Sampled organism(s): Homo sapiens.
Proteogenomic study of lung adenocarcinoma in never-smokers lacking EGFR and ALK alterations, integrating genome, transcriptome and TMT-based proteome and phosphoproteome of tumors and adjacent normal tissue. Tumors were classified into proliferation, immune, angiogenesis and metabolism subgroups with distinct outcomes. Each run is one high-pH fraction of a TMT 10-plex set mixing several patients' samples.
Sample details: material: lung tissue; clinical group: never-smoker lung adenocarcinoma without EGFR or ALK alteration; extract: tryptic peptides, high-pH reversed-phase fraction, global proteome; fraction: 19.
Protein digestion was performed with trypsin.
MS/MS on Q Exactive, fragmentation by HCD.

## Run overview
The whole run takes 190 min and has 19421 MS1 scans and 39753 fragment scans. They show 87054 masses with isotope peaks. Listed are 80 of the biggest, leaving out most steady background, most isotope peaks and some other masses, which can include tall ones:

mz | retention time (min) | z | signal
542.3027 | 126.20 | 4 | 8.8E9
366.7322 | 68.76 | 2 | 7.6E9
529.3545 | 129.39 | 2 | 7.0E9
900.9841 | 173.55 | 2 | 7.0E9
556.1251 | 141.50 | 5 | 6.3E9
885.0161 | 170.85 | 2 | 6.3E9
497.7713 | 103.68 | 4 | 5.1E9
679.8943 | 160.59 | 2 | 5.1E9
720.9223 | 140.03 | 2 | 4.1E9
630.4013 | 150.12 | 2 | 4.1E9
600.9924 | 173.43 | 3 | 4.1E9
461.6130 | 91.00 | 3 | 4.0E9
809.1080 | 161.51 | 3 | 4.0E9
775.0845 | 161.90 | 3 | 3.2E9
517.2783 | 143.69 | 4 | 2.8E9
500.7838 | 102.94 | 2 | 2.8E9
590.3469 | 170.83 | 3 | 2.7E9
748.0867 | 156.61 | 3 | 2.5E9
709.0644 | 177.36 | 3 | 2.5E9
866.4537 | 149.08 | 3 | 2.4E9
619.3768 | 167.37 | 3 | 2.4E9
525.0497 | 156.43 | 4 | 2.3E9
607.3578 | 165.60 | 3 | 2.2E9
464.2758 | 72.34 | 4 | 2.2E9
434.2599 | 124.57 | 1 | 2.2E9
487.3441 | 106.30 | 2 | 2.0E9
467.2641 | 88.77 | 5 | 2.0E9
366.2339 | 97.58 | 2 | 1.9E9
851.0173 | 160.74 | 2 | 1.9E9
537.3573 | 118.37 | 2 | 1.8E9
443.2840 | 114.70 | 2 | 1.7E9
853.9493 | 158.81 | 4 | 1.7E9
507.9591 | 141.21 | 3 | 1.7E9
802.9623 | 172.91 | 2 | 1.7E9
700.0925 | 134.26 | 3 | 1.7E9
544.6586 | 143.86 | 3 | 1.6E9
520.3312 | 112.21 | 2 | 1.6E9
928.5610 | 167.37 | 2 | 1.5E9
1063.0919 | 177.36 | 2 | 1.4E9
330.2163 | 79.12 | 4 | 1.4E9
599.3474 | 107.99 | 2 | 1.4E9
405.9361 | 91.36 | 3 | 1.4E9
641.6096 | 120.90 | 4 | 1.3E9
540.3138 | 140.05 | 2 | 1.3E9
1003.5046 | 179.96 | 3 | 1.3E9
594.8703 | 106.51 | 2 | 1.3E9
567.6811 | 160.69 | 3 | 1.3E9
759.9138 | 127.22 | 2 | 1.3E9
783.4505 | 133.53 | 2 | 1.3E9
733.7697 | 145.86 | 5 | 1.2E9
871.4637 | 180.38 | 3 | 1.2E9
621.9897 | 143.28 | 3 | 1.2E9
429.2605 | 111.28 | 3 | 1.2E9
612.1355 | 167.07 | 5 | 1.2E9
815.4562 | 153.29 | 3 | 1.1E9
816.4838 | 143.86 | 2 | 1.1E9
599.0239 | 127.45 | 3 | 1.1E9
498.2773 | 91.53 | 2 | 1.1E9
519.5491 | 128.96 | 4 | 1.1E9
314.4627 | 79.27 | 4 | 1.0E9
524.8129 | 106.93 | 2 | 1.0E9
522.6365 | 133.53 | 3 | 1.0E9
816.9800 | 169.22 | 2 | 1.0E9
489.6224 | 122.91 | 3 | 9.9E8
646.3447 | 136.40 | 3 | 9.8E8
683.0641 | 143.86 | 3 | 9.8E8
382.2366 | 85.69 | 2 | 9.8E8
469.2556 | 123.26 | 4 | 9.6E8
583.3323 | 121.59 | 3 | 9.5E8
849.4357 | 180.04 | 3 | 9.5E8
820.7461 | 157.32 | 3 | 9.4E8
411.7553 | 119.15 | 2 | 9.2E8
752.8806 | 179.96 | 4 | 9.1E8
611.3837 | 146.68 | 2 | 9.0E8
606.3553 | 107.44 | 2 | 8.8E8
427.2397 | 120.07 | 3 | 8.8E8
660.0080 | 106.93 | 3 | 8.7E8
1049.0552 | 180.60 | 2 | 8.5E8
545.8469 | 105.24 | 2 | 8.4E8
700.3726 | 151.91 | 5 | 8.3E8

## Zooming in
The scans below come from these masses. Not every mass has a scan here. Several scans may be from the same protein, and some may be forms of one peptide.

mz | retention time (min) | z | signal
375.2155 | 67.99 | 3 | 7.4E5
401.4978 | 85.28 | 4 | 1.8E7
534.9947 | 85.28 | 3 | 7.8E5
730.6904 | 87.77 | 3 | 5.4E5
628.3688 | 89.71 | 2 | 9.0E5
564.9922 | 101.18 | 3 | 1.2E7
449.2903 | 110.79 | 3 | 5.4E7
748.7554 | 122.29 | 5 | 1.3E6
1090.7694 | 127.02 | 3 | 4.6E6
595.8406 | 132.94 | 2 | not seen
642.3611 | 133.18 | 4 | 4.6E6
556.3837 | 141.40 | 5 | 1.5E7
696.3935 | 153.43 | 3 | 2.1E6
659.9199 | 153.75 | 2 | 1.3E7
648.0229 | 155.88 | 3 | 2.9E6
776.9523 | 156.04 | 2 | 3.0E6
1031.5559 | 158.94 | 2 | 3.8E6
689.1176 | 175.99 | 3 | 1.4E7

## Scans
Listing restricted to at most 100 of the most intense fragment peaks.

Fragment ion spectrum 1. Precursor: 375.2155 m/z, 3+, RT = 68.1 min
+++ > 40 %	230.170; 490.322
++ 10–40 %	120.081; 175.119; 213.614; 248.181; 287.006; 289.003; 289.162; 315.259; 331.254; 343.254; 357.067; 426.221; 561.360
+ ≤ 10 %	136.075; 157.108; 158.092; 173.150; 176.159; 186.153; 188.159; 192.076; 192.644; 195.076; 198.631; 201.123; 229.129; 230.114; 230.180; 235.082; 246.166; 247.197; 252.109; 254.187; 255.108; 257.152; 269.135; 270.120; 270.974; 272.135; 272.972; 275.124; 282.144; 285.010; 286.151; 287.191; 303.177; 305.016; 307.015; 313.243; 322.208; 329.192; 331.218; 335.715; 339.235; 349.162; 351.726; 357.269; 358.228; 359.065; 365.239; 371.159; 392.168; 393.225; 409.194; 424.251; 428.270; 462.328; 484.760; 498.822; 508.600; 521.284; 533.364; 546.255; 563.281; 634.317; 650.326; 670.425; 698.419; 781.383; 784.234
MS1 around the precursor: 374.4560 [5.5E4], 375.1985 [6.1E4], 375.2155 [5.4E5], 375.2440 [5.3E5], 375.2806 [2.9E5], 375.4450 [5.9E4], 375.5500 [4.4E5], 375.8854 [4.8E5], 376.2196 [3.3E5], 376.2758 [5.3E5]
Hits:
1. [+229.1629]-LFAHHNR	secure
Protein: Tyrosine-protein kinase Fes/Fps (FES, P07332)
Ion assignments:
- Imm-F, 120.081
- y1-H2O+, 157.108
- y1-NH3+, 158.092
- y1+, 175.119
- y3++, 213.614
- cleaved tag, 230.170
- internal-HN, 252.109
- y2-NH3+, 272.135
- internal-HH, 275.124
- y4++, 282.144
- y2+, 289.162
- a1+, 315.259
- b1+, 343.254
- y3-NH3+, 409.194
- y3+, 426.221
- a2+, 462.328
- b2+, 490.322
- a3+, 533.364
- y4-NH3+, 546.255
- b3+, 561.360
- y4+, 563.281
- y5+, 634.317
- a4+, 670.425
- b4+, 698.419
- y6+, 781.383

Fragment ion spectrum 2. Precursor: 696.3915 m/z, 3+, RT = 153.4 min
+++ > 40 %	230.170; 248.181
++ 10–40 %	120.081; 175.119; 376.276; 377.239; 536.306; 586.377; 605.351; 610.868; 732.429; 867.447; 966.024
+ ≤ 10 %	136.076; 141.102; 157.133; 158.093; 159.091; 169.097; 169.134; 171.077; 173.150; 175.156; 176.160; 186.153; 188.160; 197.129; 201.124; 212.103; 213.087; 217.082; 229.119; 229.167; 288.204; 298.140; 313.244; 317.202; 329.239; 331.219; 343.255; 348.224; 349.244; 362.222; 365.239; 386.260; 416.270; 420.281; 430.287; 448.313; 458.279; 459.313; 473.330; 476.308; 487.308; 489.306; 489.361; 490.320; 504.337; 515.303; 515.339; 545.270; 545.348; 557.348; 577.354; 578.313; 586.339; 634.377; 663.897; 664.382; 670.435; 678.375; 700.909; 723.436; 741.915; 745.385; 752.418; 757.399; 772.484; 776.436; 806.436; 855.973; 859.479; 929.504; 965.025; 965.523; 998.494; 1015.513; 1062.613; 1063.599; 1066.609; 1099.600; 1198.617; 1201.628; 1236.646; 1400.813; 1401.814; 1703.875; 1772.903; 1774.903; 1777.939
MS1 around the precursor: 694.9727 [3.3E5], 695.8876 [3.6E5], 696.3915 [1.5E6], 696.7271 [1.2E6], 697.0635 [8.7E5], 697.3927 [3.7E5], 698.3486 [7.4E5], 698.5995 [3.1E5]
Hits:
1. [+229.1629]-FVEFDMK[+229.1629]PVC[+57.0215]K[+229.1629]	secure
Protein: LIM and senescent cell antigen-like-containing domain protein 1 (LIMS1, P48059) (or a close relative)
Ion assignments:
- Imm-F, 120.081
- cleaved tag, 230.170
- a1+, 349.244
- y1+, 376.276
- b1+, 377.239
- a2+, 448.313
- b2+, 476.308
- y2+, 536.306
- y5++, 545.348
- a3+, 577.354
- b3+, 605.351
- y6++, 610.868
- b7++, 678.375
- y4+, 732.429
- y8++, 741.915
- b4+, 752.418
- b9++, 776.436
- y9++, 806.436
- y10++, 855.973
- b5+, 867.447
- b6+, 998.494

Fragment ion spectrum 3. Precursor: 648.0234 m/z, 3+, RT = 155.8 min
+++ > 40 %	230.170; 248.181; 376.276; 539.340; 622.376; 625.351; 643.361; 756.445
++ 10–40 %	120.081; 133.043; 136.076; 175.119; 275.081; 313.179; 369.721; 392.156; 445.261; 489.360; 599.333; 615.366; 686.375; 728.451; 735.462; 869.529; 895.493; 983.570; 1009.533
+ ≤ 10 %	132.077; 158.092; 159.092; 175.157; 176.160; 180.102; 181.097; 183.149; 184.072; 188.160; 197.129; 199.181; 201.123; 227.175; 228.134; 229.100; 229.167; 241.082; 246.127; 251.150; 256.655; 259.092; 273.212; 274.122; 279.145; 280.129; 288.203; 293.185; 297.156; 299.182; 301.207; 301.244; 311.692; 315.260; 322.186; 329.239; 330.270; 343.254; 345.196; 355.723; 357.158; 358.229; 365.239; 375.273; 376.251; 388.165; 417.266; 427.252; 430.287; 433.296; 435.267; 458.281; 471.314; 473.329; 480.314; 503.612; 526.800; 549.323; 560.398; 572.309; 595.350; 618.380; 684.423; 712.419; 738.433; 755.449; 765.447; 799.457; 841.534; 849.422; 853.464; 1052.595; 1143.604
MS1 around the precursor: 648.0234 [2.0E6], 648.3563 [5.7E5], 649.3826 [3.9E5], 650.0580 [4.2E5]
Hits:
1. [+229.1629]-AGSPTLLNC[+57.0215]LM[+15.9949]YK[+229.1629]	secure
Protein: Dolichyl-diphosphooligosaccharide--protein glycosyltransferase subunit STT3B (STT3B, Q8TCJ2)
Ion assignments:
- Imm-C(cam), 133.043
- Imm-Y, 136.076
- internal-LL-CO, 199.181
- internal-LL, 227.175
- internal-LN, 228.134
- cleaved tag, 230.170
- internal-C[+57.0215]L-CO, 246.127
- a1+, 273.212
- internal-C[+57.0215]L, 274.122
- internal-NC[+57.0215], 275.081
- b1+, 301.207
- b2+, 358.229
- y1+, 376.276
- internal-LNC[+57.0215], 388.165
- a3+, 417.266
- b3-H2O+, 427.252
- b3+, 445.261
- y2+, 539.340
- a5+, 615.366
- y3-CH4SO+, 622.376
- b5-H2O+, 625.351
- b5+, 643.361
- y3+, 686.375
- a6+, 728.451
- y4-CH4SO+, 735.462
- b6-H2O+, 738.433
- b6+, 756.445
- y4+, 799.457
- a7+, 841.534
- b7+, 869.529
- y5-CH4SO+, 895.493
- b8+, 983.570
- y6-CH4SO+, 1009.533
- b9+, 1143.604

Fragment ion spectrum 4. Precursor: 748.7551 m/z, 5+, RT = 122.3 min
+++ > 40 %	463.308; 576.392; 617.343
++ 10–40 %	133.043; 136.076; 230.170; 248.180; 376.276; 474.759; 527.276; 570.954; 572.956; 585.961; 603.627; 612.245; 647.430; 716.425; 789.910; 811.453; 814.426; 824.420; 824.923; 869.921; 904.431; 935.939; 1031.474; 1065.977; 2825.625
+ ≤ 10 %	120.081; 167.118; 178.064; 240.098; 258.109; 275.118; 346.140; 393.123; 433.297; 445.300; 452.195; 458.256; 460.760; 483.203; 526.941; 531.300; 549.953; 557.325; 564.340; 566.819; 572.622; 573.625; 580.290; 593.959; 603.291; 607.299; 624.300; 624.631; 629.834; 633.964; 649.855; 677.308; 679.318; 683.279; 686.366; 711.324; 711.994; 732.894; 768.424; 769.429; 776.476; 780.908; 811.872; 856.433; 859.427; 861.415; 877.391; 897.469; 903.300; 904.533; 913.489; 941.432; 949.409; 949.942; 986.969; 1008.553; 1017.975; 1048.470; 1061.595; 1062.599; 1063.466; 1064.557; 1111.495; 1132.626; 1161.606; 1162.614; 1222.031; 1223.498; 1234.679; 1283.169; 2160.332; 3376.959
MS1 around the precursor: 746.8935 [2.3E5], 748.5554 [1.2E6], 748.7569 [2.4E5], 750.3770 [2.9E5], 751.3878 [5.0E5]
Hits:
1. [+229.1629]-TLTHEHLAM[+15.9949]TFDC[+57.0215]C[+57.0215]YC[+57.0215]PPPPC[+57.0215]QEAISK[+229.1629] selected as M+2	probable
Protein: N-acetyltaurine hydrolase (PTER, Q96BW5)
Ion assignments:
- Imm-F, 120.081
- Imm-C(cam), 133.043
- Imm-Y, 136.076
- cleaved tag, 230.170
- y1+, 376.276
- y2-H2O+, 445.300
- internal-C[+57.0215]PPP, 452.195
- y2+, 463.308
- b6++, 474.759
- internal-PPC[+57.0215]Q, 483.203
- b7++, 531.300
- b8++, 566.819
- y3+, 576.392
- internal-PPC[+57.0215]QE, 612.245
- y9++, 629.834
- y4+, 647.430
- internal-PPPPC[+57.0215]Q, 677.308
- internal-PPC[+57.0215]QEA, 683.279
- y5+, 776.476
- b5+, 811.453
- y6+, 904.533
- y15++, 1048.470
- b7+, 1061.595
- b7+ M+1, 1062.599
- b15++, 1063.466
- y7+, 1064.557
- b8+, 1132.626
- y8+, 1161.606
- y8+ M+1, 1162.614

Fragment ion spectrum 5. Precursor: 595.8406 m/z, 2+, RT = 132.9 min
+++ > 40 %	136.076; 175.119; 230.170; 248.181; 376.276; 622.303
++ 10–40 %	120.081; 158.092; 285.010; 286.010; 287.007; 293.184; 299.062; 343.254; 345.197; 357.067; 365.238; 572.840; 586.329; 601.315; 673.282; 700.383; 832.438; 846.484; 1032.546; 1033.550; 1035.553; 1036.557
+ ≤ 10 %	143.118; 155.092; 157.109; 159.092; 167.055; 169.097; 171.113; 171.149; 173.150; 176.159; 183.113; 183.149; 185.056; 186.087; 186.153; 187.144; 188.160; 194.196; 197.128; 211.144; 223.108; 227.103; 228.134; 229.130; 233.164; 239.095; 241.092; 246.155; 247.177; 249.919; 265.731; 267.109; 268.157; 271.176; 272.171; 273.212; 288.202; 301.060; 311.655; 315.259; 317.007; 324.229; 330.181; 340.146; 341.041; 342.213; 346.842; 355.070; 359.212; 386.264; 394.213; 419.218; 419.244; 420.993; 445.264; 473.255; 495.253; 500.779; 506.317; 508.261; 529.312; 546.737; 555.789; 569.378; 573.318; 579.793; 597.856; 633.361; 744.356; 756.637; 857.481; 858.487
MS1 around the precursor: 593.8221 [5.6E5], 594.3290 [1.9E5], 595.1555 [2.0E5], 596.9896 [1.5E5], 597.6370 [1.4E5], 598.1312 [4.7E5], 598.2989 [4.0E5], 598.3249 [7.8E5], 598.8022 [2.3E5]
Hits:
1. [+229.1629]-DYNPLLAR	favoured
Protein: Microtubule-associated protein RP/EB family member 3 (MAPRE3, Q9UPY8), if the peptide is right
Ion assignments:
- Imm-Y, 136.076
- y1-H2O+, 157.109
- y1-NH3+, 158.092
- y1+, 175.119
- y2-NH3+, 229.130
- cleaved tag, 230.170
- y2+, 246.155
- internal-PLL, 324.229
- y6++, 342.213
- b1+, 345.197
- b2+, 508.261
- y5+, 569.378
- b3+, 622.303
- b5+, 832.438
- y7+, 846.484

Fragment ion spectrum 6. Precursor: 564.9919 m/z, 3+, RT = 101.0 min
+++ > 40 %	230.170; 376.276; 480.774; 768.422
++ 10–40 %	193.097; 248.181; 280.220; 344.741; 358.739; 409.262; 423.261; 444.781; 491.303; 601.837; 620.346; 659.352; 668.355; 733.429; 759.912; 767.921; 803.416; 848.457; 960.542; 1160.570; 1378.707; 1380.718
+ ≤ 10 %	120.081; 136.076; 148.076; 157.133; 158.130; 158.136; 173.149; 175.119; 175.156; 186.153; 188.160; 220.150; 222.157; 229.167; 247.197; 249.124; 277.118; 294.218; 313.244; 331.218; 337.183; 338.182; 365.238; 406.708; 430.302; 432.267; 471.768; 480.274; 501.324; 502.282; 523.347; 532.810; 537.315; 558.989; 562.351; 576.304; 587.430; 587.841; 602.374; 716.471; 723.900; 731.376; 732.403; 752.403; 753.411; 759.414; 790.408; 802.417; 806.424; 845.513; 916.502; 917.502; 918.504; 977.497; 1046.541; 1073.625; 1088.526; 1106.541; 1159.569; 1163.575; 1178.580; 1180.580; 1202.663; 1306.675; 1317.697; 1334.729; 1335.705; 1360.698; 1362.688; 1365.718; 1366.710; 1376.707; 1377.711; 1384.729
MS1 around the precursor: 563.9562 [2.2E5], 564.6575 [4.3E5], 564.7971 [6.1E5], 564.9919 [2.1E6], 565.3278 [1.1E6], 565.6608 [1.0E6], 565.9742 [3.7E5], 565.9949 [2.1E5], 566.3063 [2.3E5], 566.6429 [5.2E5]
Hits:
1. [+229.1629]-K[+229.1629]EEDLEDK[+229.1629]	secure
Protein: Heat shock protein 105 kDa (HSPH1, Q92598)
Ion assignments:
- cleaved tag, 230.170
- b1++, 294.218
- b2++, 358.739
- y1+, 376.276
- b3++, 423.261
- b4-H2O++, 471.768
- b4++, 480.774
- y2+, 491.303
- b5++, 537.315
- parent-H2O+++, 558.989
- b1+, 587.430
- b6++, 601.837
- y3+, 620.346
- b7++, 659.352
- b2+, 716.471
- y4+, 733.429
- b3+, 845.513
- y5+, 848.457
- b4+, 960.542
- y6+, 977.497
- b5+, 1073.625
- y7-H2O+, 1088.526
- y7+, 1106.541
- b6+, 1202.663
- b7+, 1317.697

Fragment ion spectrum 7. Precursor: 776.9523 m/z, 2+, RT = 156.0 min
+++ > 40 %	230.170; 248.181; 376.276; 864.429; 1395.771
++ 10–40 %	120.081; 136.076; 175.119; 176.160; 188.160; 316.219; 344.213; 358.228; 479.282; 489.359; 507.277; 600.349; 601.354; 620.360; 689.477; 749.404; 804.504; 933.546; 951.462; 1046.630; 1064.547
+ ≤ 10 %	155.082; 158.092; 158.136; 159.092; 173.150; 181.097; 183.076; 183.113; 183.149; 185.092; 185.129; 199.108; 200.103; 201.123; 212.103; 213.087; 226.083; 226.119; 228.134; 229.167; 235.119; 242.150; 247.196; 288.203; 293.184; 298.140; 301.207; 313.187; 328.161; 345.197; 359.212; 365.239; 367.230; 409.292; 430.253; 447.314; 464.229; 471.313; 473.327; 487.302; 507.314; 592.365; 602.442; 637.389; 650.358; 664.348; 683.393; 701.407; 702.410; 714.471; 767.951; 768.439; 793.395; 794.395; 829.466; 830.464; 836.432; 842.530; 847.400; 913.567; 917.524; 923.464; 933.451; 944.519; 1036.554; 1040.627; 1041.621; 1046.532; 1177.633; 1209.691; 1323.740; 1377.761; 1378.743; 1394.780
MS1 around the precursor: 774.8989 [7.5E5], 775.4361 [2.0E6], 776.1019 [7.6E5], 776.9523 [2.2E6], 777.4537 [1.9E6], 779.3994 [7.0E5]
Hits:
1. [+229.1629]-NYLEDSLLK[+229.1629]	secure
Protein: UDP-glucuronosyltransferase 2B15 (UGT2B15, P54855)
Ion assignments:
- Imm-Y, 136.076
- internal-SL-H2O, 183.113
- internal-SL, 201.123
- cleaved tag, 230.170
- a1+, 316.219
- b1+, 344.213
- y1+, 376.276
- a2+, 479.282
- y2+, 489.359
- b2+, 507.277
- a3+, 592.365
- y3+, 602.442
- b3+, 620.360
- y4+, 689.477
- b4+, 749.404
- parent-H2O++, 767.951
- parent-NH3++, 768.439
- y5+, 804.504
- a5+, 836.432
- b5-NH3+, 847.400
- b5+, 864.429
- a6+, 923.464
- b6-H2O+, 933.451
- y6+, 933.546
- b6+, 951.462
- a7+, 1036.554
- b7-H2O+, 1046.532
- y7+, 1046.630
- b7+, 1064.547
- b8+, 1177.633
- y8+, 1209.691

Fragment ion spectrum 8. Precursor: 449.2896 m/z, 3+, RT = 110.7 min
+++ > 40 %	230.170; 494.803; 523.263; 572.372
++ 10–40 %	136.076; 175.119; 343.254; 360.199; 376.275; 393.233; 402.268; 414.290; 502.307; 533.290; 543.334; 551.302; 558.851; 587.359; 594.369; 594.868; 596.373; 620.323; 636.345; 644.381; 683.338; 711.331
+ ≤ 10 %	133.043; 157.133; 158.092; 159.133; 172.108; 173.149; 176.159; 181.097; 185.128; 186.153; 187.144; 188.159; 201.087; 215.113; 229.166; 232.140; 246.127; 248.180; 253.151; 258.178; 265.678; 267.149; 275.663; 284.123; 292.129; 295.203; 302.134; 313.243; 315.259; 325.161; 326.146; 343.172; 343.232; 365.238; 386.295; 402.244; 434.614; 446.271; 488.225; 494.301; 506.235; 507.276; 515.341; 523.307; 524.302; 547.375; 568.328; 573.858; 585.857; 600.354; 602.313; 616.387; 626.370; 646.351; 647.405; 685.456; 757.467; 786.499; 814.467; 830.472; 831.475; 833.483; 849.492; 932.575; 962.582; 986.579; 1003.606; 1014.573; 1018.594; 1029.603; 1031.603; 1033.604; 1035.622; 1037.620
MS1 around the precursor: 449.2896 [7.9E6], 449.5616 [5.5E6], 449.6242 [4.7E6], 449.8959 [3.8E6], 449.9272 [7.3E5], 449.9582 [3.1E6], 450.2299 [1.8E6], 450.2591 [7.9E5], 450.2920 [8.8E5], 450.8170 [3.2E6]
Hits:
1. [+229.1629]-LAETLGRK[+229.1629]	secure
Protein: LIM and senescent cell antigen-like-containing domain protein 1 (LIMS1, P48059)
Ion assignments:
- cleaved tag, 230.170
- y2-NH3++, 258.178
- internal-AET-H2O, 284.123
- y3++, 295.203
- internal-AET, 302.134
- a1+, 315.259
- y4-NH3++, 343.232
- b1+, 343.254
- y1+, 376.275
- a2+, 386.295
- y5++, 402.268
- b2+, 414.290
- y7++, 502.307
- a3+, 515.341
- b3+, 543.334
- y3-NH3+, 572.372
- a4+, 616.387
- b4-H2O+, 626.370
- b4+, 644.381
- y4-NH3+, 685.456
- b5+, 757.467
- y5-NH3+, 786.499
- y6+, 932.575
- y7-NH3+, 986.579
- y7+, 1003.606
Probable co-eluting peptide: [+229.1629]-YGTC[+57.0215]IYQGR (3+), giving y1+ 175.119, y2+ 232.140, y3+ 360.199, y4+ 523.263, b3+ 551.302, y5+ 636.345, b4+ 711.331

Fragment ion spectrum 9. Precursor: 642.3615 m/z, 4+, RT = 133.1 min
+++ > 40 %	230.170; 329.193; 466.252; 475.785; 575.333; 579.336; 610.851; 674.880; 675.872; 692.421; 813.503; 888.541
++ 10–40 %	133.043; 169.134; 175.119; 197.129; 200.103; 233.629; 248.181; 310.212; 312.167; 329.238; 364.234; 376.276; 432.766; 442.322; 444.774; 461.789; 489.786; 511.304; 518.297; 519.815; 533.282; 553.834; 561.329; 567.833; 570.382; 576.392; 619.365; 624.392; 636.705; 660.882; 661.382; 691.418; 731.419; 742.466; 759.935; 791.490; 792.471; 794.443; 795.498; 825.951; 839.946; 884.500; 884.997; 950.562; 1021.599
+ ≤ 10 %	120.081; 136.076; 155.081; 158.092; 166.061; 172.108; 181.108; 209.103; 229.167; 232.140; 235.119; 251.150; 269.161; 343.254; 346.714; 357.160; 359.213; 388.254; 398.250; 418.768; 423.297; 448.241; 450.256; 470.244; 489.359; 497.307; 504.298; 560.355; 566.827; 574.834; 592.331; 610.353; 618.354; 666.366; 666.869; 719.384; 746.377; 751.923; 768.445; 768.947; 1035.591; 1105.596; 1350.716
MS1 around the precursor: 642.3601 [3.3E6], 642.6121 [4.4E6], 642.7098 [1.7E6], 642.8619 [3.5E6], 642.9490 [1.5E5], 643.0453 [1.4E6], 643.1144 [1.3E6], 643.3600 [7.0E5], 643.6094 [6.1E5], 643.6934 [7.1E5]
Hits:
1. [+229.1629]-VLQATAHAQAQLGC[+57.0215]PVIIHPGR	secure
Protein: N-acetyltaurine hydrolase (PTER, Q96BW5)
Ion assignments:
- Imm-C(cam), 133.043
- internal-PG, 155.081
- y1-NH3+, 158.092
- internal-PV-CO, 169.134
- internal-QA-CO, 172.108
- y1+, 175.119
- internal-AH-CO, 181.108
- internal-PV, 197.129
- internal-QA, 200.103
- internal-AH, 209.103
- cleaved tag, 230.170
- y2+, 232.140
- y4++, 233.629
- internal-HP, 235.119
- internal-IH, 251.150
- internal-PVI, 310.212
- y3-NH3+, 312.167
- y3+, 329.193
- b1+, 329.238
- y6++, 346.714
- internal-C[+57.0215]PV, 357.160
- internal-IIH, 364.234
- internal-PVII, 423.297
- b2+, 442.322
- y8++, 444.774
- y4-H2O+, 448.241
- y4+, 466.252
- internal-C[+57.0215]PVI, 470.244
- b7++, 475.785
- b8++, 511.304
- internal-PVIIH, 560.355
- b3+, 570.382
- b9++, 575.333
- y5+, 579.336
- b10++, 610.851
- b4-NH3+, 624.392
- b11++, 674.880
- y6+, 692.421
- b12++, 731.419
- b5+, 742.466
- b13++, 759.935
- y7+, 791.490
- b6-H2O+, 795.498
- b6+, 813.503
- b14++, 839.946
- y8+, 888.541
- b7+, 950.562
- b8+, 1021.599
- y10+, 1105.596

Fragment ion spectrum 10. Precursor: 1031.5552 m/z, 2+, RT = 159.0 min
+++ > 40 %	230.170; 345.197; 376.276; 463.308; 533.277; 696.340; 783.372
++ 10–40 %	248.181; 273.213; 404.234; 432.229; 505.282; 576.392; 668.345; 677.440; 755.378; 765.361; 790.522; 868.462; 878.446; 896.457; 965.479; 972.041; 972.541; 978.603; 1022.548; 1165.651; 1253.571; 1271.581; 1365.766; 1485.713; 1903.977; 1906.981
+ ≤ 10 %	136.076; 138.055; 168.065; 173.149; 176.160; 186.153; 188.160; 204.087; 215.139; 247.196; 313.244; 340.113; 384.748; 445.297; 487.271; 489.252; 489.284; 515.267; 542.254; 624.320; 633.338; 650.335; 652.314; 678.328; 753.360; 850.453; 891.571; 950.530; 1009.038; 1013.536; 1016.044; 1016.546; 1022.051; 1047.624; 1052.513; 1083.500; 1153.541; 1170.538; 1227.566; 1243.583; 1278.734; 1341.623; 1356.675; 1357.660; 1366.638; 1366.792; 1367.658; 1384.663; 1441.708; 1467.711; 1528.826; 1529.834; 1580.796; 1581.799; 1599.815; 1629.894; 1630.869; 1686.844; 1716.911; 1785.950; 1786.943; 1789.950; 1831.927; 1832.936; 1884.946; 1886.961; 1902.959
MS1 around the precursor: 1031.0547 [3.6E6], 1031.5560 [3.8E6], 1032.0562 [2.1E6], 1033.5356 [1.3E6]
Hits: unidentified

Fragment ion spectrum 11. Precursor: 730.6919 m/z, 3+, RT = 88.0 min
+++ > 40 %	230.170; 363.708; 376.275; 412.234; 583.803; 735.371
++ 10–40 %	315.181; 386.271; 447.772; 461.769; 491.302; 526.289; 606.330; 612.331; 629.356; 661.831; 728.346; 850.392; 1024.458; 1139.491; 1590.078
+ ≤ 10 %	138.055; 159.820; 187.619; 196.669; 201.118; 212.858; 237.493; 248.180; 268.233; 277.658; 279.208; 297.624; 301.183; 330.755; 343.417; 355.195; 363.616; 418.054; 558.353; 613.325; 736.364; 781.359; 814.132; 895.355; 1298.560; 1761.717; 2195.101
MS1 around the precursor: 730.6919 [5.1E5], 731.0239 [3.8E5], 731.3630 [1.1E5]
Hits:
1. [+229.1629]-RENPPVEDSSDEDDK[+229.1629]	secure
Protein: Dolichyl-diphosphooligosaccharide--protein glycosyltransferase subunit STT3B (STT3B, Q8TCJ2)
Ion assignments:
- cleaved tag, 230.170
- b3++, 315.181
- b4-NH3++, 355.195
- b4++, 363.708
- y1+, 376.275
- b1+, 386.271
- b5++, 412.234
- b6++, 461.769
- y2+, 491.302
- b7++, 526.289
- b8++, 583.803
- y3+, 606.330
- b3-NH3+, 612.331
- b3+, 629.356
- b10-H2O++, 661.831
- b11++, 728.346
- y4+, 735.371
- y12++, 781.359
- y5+, 850.392
- y7+, 1024.458
- y8+, 1139.491

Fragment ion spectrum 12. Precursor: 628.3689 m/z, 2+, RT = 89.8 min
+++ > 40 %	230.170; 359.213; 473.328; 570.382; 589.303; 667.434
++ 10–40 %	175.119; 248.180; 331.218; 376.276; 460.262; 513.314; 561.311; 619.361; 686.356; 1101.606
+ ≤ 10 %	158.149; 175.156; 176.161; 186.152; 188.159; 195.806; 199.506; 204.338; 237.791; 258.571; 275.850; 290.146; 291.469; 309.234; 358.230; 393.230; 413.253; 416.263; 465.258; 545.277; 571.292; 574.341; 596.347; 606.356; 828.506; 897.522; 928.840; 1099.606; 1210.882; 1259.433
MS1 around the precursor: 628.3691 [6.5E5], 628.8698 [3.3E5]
Hits:
1. [+229.1629]-ETEPPPK[+229.1629]	secure
Protein: DNA ligase 1 (LIG1, P18858)
Ion assignments:
- cleaved tag, 230.170
- a1+, 331.218
- b1+, 359.213
- y1+, 376.276
- b2+, 460.262
- y2+, 473.328
- a3+, 561.311
- y3+, 570.382
- b3-H2O+, 571.292
- b3+, 589.303
- parent-H2O++, 619.361
- y4+, 667.434
- b4+, 686.356
- y6+, 897.522

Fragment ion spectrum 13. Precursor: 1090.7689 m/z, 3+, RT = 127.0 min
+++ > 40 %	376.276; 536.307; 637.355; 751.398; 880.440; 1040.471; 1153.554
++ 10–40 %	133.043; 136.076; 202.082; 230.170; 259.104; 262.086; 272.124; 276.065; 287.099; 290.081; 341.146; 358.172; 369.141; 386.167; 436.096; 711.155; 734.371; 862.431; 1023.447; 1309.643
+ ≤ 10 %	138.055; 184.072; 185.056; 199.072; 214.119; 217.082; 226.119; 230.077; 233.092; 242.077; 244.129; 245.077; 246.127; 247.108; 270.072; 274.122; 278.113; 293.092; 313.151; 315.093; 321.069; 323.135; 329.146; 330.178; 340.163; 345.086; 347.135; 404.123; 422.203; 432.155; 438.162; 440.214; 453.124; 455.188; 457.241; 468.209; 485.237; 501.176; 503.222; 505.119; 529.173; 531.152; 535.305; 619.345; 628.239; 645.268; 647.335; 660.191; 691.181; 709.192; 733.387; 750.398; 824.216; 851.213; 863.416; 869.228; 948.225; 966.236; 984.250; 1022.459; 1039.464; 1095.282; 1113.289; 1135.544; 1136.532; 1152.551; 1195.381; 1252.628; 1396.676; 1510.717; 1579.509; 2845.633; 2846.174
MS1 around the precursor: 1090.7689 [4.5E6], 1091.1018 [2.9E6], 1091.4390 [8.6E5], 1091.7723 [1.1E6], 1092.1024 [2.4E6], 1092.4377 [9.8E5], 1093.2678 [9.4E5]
Hits:
1. VNDGVC[+57.0215]DC[+57.0215]C[+57.0215]DGTDEYNSGVIC[+57.0215]ENTC[+57.0215]K[+229.1629]	secure
Protein: Glucosidase 2 subunit beta (PRKCSH, P14314)
Ion assignments:
- Imm-C(cam), 133.043
- Imm-Y, 136.076
- internal-NS-H2O, 184.072
- internal-TD-H2O, 199.072
- internal-NS, 202.082
- b2+, 214.119
- internal-TD, 217.082
- internal-SGV-H2O, 226.119
- internal-ND, 230.077
- cleaved tag, 230.170
- internal-SGV, 244.129
- internal-DE, 245.077
- internal-IC[+57.0215]-CO, 246.127
- internal-NSG, 259.104
- internal-TC[+57.0215], 262.086
- internal-DGV, 272.124
- internal-IC[+57.0215], 274.122
- internal-C[+57.0215]D, 276.065
- internal-YN, 278.113
- internal-NDG, 287.099
- internal-C[+57.0215]E, 290.081
- internal-C[+57.0215]C[+57.0215], 321.069
- b3+, 329.146
- a4+, 358.172
- b4-NH3+, 369.141
- y1+, 376.276
- b4+, 386.167
- internal-C[+57.0215]EN, 404.123
- internal-DGVC[+57.0215], 432.155
- internal-C[+57.0215]DC[+57.0215], 436.096
- a5+, 457.241
- b5-NH3+, 468.209
- b5+, 485.237
- y2+, 536.307
- y3-H2O+, 619.345
- b6-NH3+, 628.239
- y3+, 637.355
- b6+, 645.268
- y4-H2O+, 733.387
- y4-NH3+, 734.371
- y4+, 751.398
- y5-H2O+, 862.431
- y5-NH3+, 863.416
- y5+, 880.440
- y6-H2O+, 1022.459
- y6-NH3+, 1023.447
- y6+, 1040.471
- y7-H2O+, 1135.544
- y7-NH3+, 1136.532
- y7+, 1153.554
- b10+, 1195.381
- y8+, 1252.628
- y9+, 1309.643
- y10+, 1396.676
- y11+, 1510.717
- b14-H2O+, 1579.509

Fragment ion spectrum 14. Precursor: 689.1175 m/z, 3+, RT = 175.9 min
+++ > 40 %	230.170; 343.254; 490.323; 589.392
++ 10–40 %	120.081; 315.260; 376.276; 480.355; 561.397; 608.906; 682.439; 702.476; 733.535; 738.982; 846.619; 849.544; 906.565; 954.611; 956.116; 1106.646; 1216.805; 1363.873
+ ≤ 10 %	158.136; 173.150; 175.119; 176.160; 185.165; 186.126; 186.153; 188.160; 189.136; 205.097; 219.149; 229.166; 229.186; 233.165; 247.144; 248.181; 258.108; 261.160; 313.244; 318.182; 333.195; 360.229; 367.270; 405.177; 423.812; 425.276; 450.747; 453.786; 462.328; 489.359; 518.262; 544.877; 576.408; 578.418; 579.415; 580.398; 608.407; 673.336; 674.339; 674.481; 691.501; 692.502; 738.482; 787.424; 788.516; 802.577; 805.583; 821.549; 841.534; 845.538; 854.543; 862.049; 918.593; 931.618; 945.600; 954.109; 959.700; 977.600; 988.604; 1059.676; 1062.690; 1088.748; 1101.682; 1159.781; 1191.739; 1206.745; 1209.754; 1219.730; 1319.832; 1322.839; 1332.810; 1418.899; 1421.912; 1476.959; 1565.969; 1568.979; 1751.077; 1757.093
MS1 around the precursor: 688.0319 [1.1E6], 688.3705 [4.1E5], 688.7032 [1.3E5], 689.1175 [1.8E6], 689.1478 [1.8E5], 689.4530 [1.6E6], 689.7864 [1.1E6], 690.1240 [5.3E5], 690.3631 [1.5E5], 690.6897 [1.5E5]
Hits:
1. [+229.1629]-LFVLFGAEILK[+229.1629]K[+229.1629]	secure
Protein: Transaldolase (TALDO1, P37837)
Ion assignments:
- Imm-F, 120.081
- internal-FG, 205.097
- internal-FV-CO, 219.149
- cleaved tag, 230.170
- internal-LF-CO, 233.165
- internal-FV, 247.144
- internal-GAE, 258.108
- internal-LF, 261.160
- a1+, 315.260
- internal-LFG, 318.182
- b1+, 343.254
- internal-FVL, 360.229
- y2++, 367.270
- y1+, 376.276
- internal-FGAE, 405.177
- y3++, 423.812
- a2+, 462.328
- y4++, 480.355
- b2+, 490.323
- y5++, 544.877
- a3+, 561.397
- y6++, 580.398
- b3+, 589.392
- y7++, 608.906
- a4+, 674.481
- y8++, 682.439
- b4+, 702.476
- y2+, 733.535
- y9++, 738.982
- y10++, 788.516
- a5+, 821.549
- b11++, 845.538
- y3+, 846.619
- b5+, 849.544
- y11++, 862.049
- b6+, 906.565
- y4+, 959.700
- b7+, 977.600
- y5+, 1088.748
- b8+, 1106.646
- y6+, 1159.781
- a9+, 1191.739
- y7+, 1216.805
- b9+, 1219.730
- b10+, 1332.810
- y8+, 1363.873
- y9+, 1476.959

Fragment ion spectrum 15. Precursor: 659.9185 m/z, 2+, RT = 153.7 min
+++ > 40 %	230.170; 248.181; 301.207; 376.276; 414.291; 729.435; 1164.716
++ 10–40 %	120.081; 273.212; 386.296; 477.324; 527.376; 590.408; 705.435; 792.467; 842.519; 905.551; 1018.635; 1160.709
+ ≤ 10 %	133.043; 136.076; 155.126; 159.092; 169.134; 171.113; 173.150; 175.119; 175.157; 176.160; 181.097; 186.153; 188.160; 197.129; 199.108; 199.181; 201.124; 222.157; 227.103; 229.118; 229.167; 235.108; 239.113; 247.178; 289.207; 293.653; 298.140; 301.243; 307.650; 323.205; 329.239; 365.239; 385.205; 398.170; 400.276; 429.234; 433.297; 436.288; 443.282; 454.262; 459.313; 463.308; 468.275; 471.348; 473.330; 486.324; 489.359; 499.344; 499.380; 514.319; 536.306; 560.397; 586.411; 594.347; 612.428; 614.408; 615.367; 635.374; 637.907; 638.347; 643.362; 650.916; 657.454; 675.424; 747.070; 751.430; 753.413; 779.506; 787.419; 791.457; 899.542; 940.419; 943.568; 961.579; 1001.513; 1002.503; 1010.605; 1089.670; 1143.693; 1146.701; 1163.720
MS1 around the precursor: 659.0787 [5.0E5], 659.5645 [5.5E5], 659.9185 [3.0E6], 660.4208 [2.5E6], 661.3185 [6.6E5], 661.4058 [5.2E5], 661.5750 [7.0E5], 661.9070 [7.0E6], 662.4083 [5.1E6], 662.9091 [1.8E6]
Hits:
1. [+229.1629]-ALLSDLTK[+229.1629]	secure
Protein: Thioredoxin-dependent peroxide reductase, mitochondrial (PRDX3, P30048)
Ion assignments:
- internal-LS, 201.124
- internal-DL, 229.118
- cleaved tag, 230.170
- a1+, 273.212
- b1+, 301.207
- y1+, 376.276
- a2+, 386.296
- b2+, 414.291
- internal-LLSD, 429.234
- y2-H2O+, 459.313
- y2+, 477.324
- a3+, 499.380
- b3+, 527.376
- a4+, 586.411
- y3+, 590.408
- b4+, 614.408
- parent-H2O++, 650.916
- y4+, 705.435
- b5+, 729.435
- y5+, 792.467
- b6+, 842.519
- y6+, 905.551
- b7+, 943.568
- y7+, 1018.635

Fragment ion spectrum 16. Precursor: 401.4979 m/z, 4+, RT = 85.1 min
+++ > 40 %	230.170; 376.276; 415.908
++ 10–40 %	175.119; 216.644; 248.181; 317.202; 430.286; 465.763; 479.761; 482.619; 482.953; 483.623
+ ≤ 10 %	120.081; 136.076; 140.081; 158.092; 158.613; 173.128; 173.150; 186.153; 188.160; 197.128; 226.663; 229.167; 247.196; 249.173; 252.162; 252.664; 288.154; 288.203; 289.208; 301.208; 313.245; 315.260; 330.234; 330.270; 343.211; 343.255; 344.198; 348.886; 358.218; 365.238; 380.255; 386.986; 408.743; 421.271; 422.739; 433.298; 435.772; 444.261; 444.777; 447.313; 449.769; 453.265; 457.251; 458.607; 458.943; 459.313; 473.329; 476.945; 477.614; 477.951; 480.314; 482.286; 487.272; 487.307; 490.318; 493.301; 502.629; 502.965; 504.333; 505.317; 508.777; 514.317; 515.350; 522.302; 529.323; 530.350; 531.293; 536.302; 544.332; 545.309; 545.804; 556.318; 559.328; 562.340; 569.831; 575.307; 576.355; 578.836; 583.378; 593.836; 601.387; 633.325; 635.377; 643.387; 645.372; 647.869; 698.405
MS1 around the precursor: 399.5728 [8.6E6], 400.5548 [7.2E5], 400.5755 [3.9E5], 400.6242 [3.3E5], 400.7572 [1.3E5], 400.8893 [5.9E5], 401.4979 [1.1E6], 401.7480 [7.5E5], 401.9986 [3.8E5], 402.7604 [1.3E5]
Hits:
1. [+229.1629]-SLERENIRK[+229.1629]	secure
Protein: Protein FAM136A (FAM136A, Q96C01)
Ion assignments:
- cleaved tag, 230.170
- a1+, 289.208
- b1+, 317.202
- y6+++, 348.886
- b4++, 358.218
- y1+, 376.276
- y4++, 380.255
- b5++, 422.739
- b2+, 430.286
- y5-H2O++, 435.772
- y5++, 444.777
- b6++, 479.761
- y6-NH3++, 514.317
- y2-NH3+, 515.350
- b7++, 536.302
- b3+, 559.328
- y7-NH3++, 578.836
- y8-NH3++, 635.377
- b4-NH3+, 698.405

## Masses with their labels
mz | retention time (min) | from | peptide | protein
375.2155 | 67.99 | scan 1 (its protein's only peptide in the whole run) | [+229.1629]-LFAHHNR | FES (rests on one peptide)
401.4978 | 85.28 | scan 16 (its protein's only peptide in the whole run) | [+229.1629]-SLERENIRK[+229.1629] | FAM136A (rests on one peptide)
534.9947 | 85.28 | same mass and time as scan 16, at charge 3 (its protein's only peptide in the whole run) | [+229.1629]-SLERENIRK[+229.1629] | FAM136A (rests on one peptide)
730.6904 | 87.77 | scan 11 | [+229.1629]-RENPPVEDSSDEDDK[+229.1629] | STT3B
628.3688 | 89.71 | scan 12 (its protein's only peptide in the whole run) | [+229.1629]-ETEPPPK[+229.1629] | LIG1 (rests on one peptide)
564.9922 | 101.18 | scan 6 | [+229.1629]-K[+229.1629]EEDLEDK[+229.1629] | HSPH1
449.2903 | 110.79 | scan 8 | [+229.1629]-LAETLGRK[+229.1629] | LIMS1
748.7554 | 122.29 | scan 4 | [+229.1629]-TLTHEHLAM[+15.9949]TFDC[+57.0215]C[+57.0215]YC[+57.0215]PPPPC[+57.0215]QEAISK[+229.1629] selected as M+2 | PTER
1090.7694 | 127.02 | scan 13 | VNDGVC[+57.0215]DC[+57.0215]C[+57.0215]DGTDEYNSGVIC[+57.0215]ENTC[+57.0215]K[+229.1629] | PRKCSH
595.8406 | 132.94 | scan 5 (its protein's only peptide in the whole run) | [+229.1629]-DYNPLLAR (uncertain) | MAPRE3, if the peptide is right (rests on one peptide)
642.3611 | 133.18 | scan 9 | [+229.1629]-VLQATAHAQAQLGC[+57.0215]PVIIHPGR | PTER
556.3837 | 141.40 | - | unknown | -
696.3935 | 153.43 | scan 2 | [+229.1629]-FVEFDMK[+229.1629]PVC[+57.0215]K[+229.1629] | LIMS1 (or a close relative)
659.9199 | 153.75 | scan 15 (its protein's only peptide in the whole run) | [+229.1629]-ALLSDLTK[+229.1629] | PRDX3 (rests on one peptide)
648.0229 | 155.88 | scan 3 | [+229.1629]-AGSPTLLNC[+57.0215]LM[+15.9949]YK[+229.1629] | STT3B
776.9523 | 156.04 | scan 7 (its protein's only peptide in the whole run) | [+229.1629]-NYLEDSLLK[+229.1629] | UGT2B15 (rests on one peptide)
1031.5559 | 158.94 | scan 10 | unknown | -
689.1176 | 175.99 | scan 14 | [+229.1629]-LFVLFGAEILK[+229.1629]K[+229.1629] | TALDO1

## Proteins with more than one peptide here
- Scans 2 and 8: 2 peptides of LIM and senescent cell antigen-like-containing domain protein 1 (LIMS1, P48059). These scans cover residues 291-301 and 318-325 of its 325 residues. 1 of the peptides could also come from a close relative.
- Scans 3 and 11: 2 peptides of Dolichyl-diphosphooligosaccharide--protein glycosyltransferase subunit STT3B (STT3B, Q8TCJ2). These scans cover residues 490-504 and 707-719 of its 826 residues.
- Scans 4 and 9: 2 peptides of N-acetyltaurine hydrolase (PTER, Q96BW5). These scans cover residues 23-49 and 183-204 of its 349 residues.